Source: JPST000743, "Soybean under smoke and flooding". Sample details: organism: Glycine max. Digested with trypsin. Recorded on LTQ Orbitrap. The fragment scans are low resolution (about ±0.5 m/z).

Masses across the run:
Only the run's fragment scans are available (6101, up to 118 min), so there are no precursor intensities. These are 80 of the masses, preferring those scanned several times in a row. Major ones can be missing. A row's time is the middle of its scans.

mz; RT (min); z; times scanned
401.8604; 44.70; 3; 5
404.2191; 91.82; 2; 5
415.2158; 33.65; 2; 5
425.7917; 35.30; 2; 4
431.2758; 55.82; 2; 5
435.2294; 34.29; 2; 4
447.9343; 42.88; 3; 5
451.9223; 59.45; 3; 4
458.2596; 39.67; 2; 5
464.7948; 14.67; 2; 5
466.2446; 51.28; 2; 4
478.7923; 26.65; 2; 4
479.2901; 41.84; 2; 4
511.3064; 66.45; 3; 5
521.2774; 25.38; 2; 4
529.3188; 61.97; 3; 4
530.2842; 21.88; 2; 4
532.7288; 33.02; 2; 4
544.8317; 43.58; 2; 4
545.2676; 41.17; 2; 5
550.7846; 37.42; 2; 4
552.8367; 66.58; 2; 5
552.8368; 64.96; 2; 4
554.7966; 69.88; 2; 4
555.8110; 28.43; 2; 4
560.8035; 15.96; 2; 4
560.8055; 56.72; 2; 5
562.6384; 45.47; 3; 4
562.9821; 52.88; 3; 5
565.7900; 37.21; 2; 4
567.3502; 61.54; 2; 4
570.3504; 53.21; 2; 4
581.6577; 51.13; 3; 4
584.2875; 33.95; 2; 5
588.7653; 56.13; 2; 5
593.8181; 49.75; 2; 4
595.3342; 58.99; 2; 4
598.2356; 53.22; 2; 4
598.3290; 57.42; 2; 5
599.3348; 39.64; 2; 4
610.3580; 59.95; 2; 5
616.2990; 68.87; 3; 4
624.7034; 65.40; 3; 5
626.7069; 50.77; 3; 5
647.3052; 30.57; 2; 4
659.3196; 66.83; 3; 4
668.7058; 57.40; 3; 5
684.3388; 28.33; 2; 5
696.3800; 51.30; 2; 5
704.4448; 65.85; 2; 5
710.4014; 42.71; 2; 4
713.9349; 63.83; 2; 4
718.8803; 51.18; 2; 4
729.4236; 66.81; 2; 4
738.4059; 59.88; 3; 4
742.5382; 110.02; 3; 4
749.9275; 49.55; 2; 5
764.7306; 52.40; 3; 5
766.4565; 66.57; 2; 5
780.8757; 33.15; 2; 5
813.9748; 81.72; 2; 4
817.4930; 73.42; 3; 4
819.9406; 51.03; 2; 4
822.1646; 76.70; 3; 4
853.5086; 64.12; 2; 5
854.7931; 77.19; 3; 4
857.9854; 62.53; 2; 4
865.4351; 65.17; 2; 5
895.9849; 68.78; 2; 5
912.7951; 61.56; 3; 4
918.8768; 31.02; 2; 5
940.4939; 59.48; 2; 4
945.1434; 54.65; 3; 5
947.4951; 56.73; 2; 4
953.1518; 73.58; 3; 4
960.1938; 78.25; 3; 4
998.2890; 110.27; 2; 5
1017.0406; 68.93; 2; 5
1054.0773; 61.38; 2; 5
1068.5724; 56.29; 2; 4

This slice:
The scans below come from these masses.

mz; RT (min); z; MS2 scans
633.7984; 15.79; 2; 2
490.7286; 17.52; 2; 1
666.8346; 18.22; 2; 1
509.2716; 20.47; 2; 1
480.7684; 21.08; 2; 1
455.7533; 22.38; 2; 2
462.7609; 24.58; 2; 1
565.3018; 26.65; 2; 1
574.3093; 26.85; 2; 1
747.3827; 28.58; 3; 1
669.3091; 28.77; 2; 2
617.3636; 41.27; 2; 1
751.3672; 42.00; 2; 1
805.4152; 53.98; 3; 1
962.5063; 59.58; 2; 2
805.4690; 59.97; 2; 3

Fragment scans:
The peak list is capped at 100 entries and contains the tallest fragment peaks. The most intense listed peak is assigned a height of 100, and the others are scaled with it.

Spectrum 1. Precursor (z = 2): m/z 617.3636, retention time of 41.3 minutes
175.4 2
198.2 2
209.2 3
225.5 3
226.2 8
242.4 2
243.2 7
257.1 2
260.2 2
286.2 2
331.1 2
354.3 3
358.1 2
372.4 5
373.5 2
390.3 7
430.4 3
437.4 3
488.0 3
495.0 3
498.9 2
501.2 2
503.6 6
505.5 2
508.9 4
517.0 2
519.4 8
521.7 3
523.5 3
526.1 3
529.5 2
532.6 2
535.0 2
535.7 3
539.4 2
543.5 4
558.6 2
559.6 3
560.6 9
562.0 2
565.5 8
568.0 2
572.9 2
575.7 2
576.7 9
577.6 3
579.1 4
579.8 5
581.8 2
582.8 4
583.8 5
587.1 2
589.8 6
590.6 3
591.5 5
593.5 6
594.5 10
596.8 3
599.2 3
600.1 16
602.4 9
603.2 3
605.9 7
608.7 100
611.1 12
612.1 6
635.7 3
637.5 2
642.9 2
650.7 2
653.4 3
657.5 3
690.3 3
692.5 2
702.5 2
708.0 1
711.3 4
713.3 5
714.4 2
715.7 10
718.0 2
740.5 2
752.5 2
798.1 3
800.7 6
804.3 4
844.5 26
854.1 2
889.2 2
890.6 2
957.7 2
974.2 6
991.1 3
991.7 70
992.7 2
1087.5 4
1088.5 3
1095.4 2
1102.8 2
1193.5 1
Likeliest peptide: NKFETAIGILK
Certainty: 99%
Close rivals: none
Identified fragments: b2-NH3 at 226.2, b3-H2O at 372.4, b3 at 390.3, y4 at 430.4, b4-H2O at 501.2, b4 at 519.4, y5 at 543.5, y10++ at 560.6, b5-H2O at 602.4, prec-H2O++ at 608.7, y7 at 715.7, y8 or b8-NH3 at 844.5, y9 at 991.7, y9 isotope at 992.7, b10 at 1087.5, b10 isotope at 1088.5

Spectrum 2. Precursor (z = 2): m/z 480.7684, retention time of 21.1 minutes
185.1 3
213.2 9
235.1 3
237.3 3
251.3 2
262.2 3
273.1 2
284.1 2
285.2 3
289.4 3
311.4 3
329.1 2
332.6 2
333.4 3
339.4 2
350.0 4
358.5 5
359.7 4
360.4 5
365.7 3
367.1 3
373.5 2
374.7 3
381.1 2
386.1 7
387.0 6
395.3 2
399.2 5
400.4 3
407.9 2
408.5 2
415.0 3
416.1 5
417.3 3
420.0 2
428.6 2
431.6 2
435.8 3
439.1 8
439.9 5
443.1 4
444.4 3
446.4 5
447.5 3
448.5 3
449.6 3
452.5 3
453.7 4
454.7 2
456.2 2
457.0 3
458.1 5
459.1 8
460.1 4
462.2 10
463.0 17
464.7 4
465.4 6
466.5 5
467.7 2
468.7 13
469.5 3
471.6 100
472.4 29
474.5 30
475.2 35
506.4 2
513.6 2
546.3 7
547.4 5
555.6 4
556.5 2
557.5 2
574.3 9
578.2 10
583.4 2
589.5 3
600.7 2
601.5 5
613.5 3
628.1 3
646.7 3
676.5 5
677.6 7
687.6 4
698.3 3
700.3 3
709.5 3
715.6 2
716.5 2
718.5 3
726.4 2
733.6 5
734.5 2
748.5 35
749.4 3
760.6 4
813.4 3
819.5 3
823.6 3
Likeliest peptide: IVAMSVANR
Certainty: 98%
Close rivals: none
Identified fragments: b2 at 213.2, y2 at 289.4, y3 at 360.4, y4 at 459.1, prec-H2O++ at 471.6, b6-H2O at 583.4, b6 at 601.5, y7 at 748.5, y7 isotope at 749.4

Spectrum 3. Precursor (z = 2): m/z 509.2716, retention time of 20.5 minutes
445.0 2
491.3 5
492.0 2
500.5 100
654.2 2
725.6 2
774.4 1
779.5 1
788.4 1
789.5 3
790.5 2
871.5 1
Likeliest peptide: YEAHSVALK
Certainty: 60%
Close rivals: none
Identified fragments: prec-H2O++ at 500.5, b8 at 871.5

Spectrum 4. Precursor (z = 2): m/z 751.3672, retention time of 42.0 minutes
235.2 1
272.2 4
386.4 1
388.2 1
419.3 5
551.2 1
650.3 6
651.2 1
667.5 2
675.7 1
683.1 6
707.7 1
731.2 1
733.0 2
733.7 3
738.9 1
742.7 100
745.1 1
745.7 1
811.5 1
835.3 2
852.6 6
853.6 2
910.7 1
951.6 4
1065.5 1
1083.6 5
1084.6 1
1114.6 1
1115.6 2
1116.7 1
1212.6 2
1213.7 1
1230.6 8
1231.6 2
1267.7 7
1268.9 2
Likeliest peptide: AMAGGYVGQTFFPR
Certainty: 99%
Close rivals: none
Identified fragments: y2 at 272.2, y3 at 419.3, y5 at 667.5, prec-H2O++ at 742.7, y7 at 852.6, y7 isotope at 853.6, y8 at 951.6, b11 at 1083.6, b11 isotope at 1084.6, b12-H2O at 1212.6, b12 at 1230.6, b12 isotope at 1231.6

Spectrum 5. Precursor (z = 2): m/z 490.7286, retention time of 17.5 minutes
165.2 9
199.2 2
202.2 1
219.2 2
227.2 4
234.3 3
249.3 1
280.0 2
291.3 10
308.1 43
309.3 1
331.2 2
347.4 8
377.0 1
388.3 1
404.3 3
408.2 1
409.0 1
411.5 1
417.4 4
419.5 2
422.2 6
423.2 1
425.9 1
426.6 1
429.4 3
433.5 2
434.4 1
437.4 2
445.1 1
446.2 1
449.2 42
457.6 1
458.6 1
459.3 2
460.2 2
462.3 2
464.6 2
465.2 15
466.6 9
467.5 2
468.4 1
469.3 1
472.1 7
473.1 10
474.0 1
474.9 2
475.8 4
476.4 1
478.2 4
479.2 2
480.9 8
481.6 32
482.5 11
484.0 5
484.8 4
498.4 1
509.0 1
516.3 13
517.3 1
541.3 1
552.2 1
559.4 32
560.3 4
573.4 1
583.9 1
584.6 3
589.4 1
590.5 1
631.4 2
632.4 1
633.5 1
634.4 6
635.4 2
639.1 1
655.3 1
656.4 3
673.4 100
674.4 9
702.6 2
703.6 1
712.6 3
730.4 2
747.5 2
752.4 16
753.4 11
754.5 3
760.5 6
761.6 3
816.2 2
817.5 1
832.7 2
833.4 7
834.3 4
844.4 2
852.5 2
Likeliest peptide: FC[Carbamidomethyl]NPDLSK
Certainty: 99%
Close rivals: none
Identified fragments: y2 at 234.3, b2 at 308.1, y3 at 347.4, b3-H2O at 404.3, y7++ at 417.4, b3 at 422.2, b3 isotope at 423.2, prec-H2O++ at 481.6, y5 at 559.4, y5 isotope at 560.3, y6-NH3 at 656.4, y6 at 673.4, y6 isotope at 674.4, b6 at 747.5, y7 at 833.4

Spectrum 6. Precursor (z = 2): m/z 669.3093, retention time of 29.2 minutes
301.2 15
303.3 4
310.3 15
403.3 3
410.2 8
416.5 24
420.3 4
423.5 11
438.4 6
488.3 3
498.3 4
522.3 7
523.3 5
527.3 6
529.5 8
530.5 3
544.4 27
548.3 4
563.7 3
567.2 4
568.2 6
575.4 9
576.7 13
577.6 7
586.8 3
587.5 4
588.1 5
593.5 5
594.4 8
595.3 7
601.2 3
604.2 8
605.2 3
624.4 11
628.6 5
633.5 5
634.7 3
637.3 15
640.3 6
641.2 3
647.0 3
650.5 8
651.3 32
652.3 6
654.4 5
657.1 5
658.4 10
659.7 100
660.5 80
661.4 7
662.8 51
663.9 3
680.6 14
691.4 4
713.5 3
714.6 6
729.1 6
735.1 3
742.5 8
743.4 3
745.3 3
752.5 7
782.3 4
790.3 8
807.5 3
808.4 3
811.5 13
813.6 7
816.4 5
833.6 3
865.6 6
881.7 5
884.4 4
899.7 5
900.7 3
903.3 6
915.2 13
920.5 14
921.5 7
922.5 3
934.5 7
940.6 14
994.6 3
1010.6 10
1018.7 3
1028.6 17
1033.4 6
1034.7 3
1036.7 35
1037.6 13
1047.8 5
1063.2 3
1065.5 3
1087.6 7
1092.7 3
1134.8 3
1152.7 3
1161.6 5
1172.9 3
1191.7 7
Likeliest peptide: YSM[Oxidation]EMSAVIYK
Certainty: 99%
Close rivals: none
Identified fragments: y2 at 310.3, y3 at 423.5, y4 at 522.3, b4 at 527.3, y9++ at 544.4, y5 at 593.5, b5-H2O at 640.3, b5-H2O isotope at 641.2, b5 at 658.4, y6 at 680.6, b6 at 745.3, y7 at 811.5, b7 at 816.4, b8 at 915.2, y8 at 940.6, b9-H2O at 1010.6, b9 at 1028.6, y9 at 1087.6, b10 at 1191.7

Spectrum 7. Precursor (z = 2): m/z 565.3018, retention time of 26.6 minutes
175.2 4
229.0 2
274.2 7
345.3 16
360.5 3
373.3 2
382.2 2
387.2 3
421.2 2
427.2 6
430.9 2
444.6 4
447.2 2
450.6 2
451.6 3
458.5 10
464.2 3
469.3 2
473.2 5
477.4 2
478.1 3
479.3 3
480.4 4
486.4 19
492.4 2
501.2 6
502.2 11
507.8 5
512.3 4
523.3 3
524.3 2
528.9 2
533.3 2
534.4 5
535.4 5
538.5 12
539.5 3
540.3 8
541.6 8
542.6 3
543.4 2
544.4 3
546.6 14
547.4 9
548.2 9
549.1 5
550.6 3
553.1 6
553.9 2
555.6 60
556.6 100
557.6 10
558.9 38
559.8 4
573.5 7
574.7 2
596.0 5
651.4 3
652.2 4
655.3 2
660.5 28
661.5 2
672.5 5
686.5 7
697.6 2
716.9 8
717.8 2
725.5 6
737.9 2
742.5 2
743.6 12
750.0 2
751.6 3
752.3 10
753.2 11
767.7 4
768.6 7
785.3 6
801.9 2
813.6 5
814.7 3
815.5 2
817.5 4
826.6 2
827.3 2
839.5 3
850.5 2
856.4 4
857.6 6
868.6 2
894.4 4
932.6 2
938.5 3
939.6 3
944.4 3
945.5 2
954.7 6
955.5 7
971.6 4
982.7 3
Likeliest peptide: SANNGLDIAVR
Certainty: 99%
Close rivals: none
Identified fragments: y1 at 175.2, y2 at 274.2, y3 at 345.3, b4 at 387.2, y4 at 458.5, y9++ at 486.4, prec-H2O++ at 556.6, y5 at 573.5, y5 isotope at 574.7, b7 at 672.5, y6 at 686.5, y7-H2O at 725.5, y7 at 743.6, y8 at 857.6, b10 at 955.5, y9 at 971.6

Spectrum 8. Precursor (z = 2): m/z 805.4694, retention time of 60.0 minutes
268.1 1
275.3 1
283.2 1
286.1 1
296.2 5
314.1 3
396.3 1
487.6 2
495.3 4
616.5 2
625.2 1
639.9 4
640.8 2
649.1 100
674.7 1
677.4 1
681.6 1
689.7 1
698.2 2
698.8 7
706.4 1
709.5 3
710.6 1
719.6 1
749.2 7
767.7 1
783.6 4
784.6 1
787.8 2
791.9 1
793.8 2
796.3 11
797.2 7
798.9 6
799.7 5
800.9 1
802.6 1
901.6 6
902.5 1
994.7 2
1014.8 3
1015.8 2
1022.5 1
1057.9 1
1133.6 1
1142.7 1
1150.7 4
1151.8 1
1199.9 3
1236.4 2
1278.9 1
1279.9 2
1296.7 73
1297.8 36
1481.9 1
Likeliest peptide: [Acetyl]-ATVPGQLVWEIVKK
Certainty: 99%
Close rivals: none
Identified fragments: b3-H2O at 296.2, b3 at 314.1, y4 at 487.6, y11-H2O++ at 639.9, y11++ at 649.1, y12++ at 698.8, b7 at 709.5, b7 isotope at 710.6, y13++ at 749.2, prec-H2O++ at 796.3, y7 at 901.6, y7 isotope at 902.5, y8 at 1014.8, y8 isotope at 1015.8, y10 at 1199.9, y11 at 1296.7, y11 isotope at 1297.8

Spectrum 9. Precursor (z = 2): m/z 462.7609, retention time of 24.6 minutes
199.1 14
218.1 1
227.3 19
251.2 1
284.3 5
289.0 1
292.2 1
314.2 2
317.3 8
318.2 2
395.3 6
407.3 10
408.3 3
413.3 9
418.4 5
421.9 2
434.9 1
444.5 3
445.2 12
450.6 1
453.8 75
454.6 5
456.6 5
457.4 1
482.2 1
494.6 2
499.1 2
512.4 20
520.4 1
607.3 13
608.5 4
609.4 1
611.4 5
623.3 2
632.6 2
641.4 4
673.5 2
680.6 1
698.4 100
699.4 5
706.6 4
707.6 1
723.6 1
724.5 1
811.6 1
Likeliest peptide: IISVVEGHA
Certainty: 99%
Close rivals: none
Identified fragments: a2 at 199.1, b2 or y2 at 227.3, y3 at 284.3, b3 at 314.2, y4 or b4 at 413.3, prec-H2O++ at 453.8, y5 or b5 at 512.4, y6 at 611.4, b6-H2O at 623.3, b6 at 641.4, y7 at 698.4, y7 isotope at 699.4

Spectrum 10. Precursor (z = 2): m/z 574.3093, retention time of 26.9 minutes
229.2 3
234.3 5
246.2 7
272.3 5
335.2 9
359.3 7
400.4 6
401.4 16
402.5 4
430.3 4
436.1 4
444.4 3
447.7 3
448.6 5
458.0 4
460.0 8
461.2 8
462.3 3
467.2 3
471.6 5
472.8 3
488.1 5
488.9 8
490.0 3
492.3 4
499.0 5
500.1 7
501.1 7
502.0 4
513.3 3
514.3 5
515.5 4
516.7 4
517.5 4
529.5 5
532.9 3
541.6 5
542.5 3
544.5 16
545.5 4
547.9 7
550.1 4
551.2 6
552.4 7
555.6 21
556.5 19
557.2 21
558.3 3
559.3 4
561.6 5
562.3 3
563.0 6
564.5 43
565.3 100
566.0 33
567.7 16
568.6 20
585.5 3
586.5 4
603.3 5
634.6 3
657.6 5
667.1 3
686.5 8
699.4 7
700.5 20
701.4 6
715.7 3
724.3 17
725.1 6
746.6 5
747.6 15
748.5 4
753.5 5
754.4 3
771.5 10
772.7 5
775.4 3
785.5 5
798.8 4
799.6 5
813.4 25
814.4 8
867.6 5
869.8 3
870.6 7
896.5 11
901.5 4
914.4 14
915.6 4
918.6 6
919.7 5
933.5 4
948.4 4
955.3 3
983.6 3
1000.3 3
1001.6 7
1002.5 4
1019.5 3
Likeliest peptide: REDLWITSK
Certainty: 98%
Close rivals: none
Identified fragments: y2 at 234.3, y3 at 335.2, b3 at 401.4, b3 isotope at 402.5, y4-H2O at 430.3, b4 at 514.3, prec-H2O++ at 565.3, b5 at 700.5, b5 isotope at 701.4, y6 at 747.6, y6 isotope at 748.5, b6 at 813.4, b6 isotope at 814.4, b7-H2O at 896.5, b7 at 914.4, b7 isotope at 915.6, b8-H2O at 983.6, b8 at 1001.6, b8 isotope at 1002.5

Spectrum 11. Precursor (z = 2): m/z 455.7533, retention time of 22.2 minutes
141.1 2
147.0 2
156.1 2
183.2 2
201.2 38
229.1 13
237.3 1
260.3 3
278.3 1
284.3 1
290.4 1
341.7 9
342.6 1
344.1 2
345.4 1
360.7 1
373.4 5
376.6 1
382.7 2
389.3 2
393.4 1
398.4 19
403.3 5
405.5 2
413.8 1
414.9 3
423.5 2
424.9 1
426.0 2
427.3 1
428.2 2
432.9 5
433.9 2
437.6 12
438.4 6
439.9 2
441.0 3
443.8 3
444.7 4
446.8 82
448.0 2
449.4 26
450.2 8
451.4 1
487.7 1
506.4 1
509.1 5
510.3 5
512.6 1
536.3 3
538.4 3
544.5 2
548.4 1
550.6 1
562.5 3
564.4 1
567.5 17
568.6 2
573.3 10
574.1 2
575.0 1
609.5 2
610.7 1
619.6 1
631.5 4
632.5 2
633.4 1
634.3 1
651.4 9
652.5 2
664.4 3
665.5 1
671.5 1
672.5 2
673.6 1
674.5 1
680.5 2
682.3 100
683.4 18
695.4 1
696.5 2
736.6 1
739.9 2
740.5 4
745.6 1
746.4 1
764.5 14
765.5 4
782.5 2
Likeliest peptide: DIDGHLLK
Certainty: 99%
Close rivals: none
Identified fragments: a2 at 201.2, b2 at 229.1, y2 at 260.3, y6++ at 341.7, b3 at 344.1, y3 at 373.4, y7++ at 398.4, prec-H2O++ at 446.8, b5 at 538.4, y5 at 567.5, y5 isotope at 568.6, b6 at 651.4, b6 isotope at 652.5, y6-H2O at 664.4, y6-H2O isotope at 665.5, y6 at 682.3, y6 isotope at 683.4, b7 at 764.5, b7 isotope at 765.5

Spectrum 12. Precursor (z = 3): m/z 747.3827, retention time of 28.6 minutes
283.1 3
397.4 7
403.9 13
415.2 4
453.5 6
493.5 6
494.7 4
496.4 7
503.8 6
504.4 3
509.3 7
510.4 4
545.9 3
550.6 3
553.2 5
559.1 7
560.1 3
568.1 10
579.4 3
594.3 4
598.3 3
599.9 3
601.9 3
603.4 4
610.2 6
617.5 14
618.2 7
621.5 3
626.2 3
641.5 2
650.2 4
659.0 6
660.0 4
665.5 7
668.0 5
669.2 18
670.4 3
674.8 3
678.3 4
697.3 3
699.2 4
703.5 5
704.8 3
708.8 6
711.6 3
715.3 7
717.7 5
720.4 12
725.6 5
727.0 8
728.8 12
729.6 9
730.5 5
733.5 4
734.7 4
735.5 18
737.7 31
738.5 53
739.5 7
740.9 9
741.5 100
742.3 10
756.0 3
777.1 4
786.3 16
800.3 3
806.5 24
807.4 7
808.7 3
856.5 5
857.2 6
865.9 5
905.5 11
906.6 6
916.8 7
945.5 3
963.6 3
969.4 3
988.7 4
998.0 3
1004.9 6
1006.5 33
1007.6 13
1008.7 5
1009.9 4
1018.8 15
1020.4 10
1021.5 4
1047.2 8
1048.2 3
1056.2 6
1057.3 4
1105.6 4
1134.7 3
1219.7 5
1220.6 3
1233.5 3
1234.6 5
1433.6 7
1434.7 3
Likeliest peptide: SGTGPKPIPGQNVTVHC[Carbamidomethyl]TGFGK as its M+1 isotope
Certainty: 95%
Close rivals: none
Identified fragments: y7++ at 403.9, y5 at 509.3, b12++ at 568.1, b13++ at 617.5, y6 at 669.2, y6 isotope at 670.4, b8-H2O at 720.4, b8 at 738.5, b8 isotope at 739.5, prec-H2O+++ at 741.5, y14-H2O++ at 742.3, b16++ at 786.3, y7 at 806.5, y7 isotope at 807.4, y8 at 905.5, y8 isotope at 906.6, y9 at 1006.5, y9 isotope at 1007.6, b20++ at 1018.8, b11 at 1020.4, b11 isotope at 1021.5, y10 at 1105.6, b12 at 1134.7, y11 at 1219.7, y11 isotope at 1220.6

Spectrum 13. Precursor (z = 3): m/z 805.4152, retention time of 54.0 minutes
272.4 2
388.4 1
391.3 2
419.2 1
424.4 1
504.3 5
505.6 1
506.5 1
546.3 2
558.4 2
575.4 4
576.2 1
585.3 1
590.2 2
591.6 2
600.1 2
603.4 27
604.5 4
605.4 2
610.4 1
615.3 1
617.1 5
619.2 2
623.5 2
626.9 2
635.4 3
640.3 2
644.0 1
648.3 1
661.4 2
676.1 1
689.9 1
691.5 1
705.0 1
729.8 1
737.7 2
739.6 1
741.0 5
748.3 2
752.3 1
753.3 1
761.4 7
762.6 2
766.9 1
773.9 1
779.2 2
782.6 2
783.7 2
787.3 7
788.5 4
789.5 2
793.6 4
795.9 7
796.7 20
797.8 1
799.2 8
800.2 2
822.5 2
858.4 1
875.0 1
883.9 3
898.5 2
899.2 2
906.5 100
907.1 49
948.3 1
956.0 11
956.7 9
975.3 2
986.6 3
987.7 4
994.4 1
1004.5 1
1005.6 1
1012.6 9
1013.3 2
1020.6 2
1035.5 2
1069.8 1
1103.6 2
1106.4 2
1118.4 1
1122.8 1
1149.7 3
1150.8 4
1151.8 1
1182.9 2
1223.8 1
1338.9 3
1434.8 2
Likeliest peptide: FGWIVPAYTM[Oxidation]PPDAQHVTVLR
Certainty: 90%
Close rivals: none
Identified fragments: b3 at 391.3, b4 at 504.3, a5 at 575.4, b5 at 603.4, b5 isotope at 604.5, y11++ at 617.1, y13++ at 741.0, y16++ at 906.5, y17++ at 956.0, y18++ at 1012.6, y9-H2O at 1020.6

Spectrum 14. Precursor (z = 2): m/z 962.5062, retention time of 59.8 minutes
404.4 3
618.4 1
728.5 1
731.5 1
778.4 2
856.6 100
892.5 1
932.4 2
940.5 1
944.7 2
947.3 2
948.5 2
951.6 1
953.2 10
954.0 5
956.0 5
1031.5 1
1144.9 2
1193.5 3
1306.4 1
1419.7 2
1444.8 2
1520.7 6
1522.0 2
Likeliest peptide: LVPGLSWNYYLLTC[Carbamidomethyl]PK
Certainty: 90%
Close rivals: none
Identified fragments: y3 at 404.4, y6 at 731.5, y14++ at 856.6, prec-H2O++ at 953.2, b10 at 1193.5, b12 at 1419.7, y11 at 1444.8, b13 at 1520.7

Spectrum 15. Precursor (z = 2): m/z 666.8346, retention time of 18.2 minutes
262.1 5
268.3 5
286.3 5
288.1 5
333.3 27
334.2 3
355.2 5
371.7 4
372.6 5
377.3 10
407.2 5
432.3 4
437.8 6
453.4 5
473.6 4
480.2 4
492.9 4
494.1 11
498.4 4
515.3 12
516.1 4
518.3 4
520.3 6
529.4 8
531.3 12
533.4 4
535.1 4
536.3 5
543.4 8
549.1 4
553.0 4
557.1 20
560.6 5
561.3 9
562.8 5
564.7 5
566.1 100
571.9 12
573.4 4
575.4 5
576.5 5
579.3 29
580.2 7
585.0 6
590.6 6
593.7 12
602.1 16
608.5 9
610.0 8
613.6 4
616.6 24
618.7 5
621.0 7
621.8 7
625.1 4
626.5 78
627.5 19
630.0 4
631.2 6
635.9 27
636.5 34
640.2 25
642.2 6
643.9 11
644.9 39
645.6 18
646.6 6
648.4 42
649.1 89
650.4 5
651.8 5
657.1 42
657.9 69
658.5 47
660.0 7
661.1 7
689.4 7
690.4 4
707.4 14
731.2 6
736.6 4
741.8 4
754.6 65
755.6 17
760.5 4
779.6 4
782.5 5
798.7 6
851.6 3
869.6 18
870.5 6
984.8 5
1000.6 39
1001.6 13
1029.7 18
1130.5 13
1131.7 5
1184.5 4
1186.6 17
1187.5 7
Likeliest peptide: TTTC[Carbamidomethyl]DKPPVWK
Certainty: 99%
Close rivals: none
Identified fragments: b3-H2O at 286.3, y2 at 333.3, y3 at 432.3, y8++ at 515.3, y4 at 529.4, y9-H2O++ at 557.1, b5-H2O at 561.3, y9++ at 566.1, b5 at 579.3, b5 isotope at 580.2, y10++ at 616.6, y5 at 626.5, y5 isotope at 627.5, prec-H2O++ at 657.9, b6-H2O at 689.4, b6 at 707.4, y6 at 754.6, y6 isotope at 755.6, y7-H2O at 851.6, y7 at 869.6, y7 isotope at 870.5, b9 at 1000.6, b9 isotope at 1001.6, y8 at 1029.7, y9 at 1130.5, y9 isotope at 1131.7, b10 at 1186.6, b10 isotope at 1187.5

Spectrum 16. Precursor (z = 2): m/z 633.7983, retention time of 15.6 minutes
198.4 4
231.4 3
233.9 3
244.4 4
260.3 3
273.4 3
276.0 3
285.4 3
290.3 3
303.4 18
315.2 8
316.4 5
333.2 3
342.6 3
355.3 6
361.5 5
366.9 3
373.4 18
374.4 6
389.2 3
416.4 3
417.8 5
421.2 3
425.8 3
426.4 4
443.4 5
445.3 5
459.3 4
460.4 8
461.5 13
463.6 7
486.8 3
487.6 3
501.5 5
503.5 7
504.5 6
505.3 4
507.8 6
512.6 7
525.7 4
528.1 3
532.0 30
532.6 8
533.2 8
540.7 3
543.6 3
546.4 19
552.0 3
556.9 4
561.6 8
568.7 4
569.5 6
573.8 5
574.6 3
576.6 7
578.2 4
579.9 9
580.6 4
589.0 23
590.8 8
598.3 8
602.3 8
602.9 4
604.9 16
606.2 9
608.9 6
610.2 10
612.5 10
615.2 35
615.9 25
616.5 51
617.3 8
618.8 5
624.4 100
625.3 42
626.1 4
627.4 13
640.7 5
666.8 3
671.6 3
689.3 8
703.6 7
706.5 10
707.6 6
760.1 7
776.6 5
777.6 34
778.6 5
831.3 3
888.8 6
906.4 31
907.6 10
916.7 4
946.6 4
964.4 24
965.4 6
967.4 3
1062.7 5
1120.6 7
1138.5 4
Likeliest peptide: GFGVEAC[Carbamidomethyl]GADRK
Certainty: 99%
Close rivals: none
Identified fragments: y2 at 303.4, y10++ at 532.0, y5 at 546.4, prec-H2O++ at 624.4, y6-NH3 at 689.3, y6 at 706.5, y7 at 777.6, y8 at 906.4, b10 at 964.4, b10 isotope at 965.4, y10 at 1062.7, b11 at 1120.6

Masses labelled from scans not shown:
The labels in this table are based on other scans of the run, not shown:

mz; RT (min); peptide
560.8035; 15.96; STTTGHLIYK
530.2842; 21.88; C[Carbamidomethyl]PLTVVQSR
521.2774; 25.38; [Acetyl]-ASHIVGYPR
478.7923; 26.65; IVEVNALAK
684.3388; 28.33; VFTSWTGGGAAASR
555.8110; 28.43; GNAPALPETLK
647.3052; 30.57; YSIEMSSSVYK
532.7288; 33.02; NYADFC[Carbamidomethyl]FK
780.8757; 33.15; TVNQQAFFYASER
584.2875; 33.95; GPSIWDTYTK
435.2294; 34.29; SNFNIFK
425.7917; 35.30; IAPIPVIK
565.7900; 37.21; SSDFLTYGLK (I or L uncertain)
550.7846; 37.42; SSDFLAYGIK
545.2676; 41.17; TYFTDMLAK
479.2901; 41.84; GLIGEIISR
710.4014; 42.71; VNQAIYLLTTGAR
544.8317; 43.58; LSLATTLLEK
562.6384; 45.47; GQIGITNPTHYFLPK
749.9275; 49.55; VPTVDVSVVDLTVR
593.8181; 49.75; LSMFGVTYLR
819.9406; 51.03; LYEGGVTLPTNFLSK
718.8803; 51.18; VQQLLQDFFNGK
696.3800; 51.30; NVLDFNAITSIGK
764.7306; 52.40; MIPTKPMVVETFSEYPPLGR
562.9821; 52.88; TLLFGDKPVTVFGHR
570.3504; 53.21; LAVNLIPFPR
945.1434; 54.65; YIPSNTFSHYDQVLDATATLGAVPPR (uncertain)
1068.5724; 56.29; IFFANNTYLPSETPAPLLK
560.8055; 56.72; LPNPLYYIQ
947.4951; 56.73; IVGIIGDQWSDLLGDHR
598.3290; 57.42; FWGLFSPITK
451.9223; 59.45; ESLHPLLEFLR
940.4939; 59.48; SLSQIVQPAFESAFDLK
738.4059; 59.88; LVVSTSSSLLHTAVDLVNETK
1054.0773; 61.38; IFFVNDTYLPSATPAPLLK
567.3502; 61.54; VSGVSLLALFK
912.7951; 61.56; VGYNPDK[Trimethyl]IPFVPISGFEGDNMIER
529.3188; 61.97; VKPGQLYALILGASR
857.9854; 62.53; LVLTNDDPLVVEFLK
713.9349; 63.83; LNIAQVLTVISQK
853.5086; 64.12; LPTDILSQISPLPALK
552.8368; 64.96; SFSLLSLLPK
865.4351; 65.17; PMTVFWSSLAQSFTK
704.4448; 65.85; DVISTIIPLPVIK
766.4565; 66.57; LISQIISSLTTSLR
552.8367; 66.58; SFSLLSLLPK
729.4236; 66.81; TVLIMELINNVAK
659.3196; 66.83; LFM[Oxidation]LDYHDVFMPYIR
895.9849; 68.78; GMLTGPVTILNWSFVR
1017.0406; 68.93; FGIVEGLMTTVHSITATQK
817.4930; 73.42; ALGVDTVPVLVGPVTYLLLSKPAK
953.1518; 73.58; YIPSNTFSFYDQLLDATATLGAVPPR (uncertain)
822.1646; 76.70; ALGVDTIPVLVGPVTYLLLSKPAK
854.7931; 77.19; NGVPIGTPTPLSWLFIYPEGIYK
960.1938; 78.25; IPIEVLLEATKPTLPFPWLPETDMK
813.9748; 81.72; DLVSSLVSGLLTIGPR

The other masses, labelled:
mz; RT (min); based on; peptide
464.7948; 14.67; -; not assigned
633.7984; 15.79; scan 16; GFGVEAC[Carbamidomethyl]GADRK
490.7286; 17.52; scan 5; FC[Carbamidomethyl]NPDLSK
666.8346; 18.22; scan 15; TTTC[Carbamidomethyl]DKPPVWK
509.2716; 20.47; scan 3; YEAHSVALK (uncertain)
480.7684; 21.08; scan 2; IVAMSVANR
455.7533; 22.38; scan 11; DIDGHLLK
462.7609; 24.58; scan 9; IISVVEGHA
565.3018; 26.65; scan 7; SANNGLDIAVR
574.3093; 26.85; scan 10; REDLWITSK
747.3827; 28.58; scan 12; SGTGPKPIPGQNVTVHC[Carbamidomethyl]TGFGK as its M+1 isotope
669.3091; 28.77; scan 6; YSM[Oxidation]EMSAVIYK
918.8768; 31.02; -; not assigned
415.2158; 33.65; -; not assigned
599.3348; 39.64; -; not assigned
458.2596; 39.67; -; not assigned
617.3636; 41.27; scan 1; NKFETAIGILK
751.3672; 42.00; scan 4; AMAGGYVGQTFFPR
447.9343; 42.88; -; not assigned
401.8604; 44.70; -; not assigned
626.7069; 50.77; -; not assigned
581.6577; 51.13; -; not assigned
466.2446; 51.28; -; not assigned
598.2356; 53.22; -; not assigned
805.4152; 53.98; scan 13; FGWIVPAYTM[Oxidation]PPDAQHVTVLR
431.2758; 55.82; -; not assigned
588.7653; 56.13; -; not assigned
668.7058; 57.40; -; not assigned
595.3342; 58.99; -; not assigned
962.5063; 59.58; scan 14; LVPGLSWNYYLLTC[Carbamidomethyl]PK
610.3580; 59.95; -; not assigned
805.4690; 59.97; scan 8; [Acetyl]-ATVPGQLVWEIVKK
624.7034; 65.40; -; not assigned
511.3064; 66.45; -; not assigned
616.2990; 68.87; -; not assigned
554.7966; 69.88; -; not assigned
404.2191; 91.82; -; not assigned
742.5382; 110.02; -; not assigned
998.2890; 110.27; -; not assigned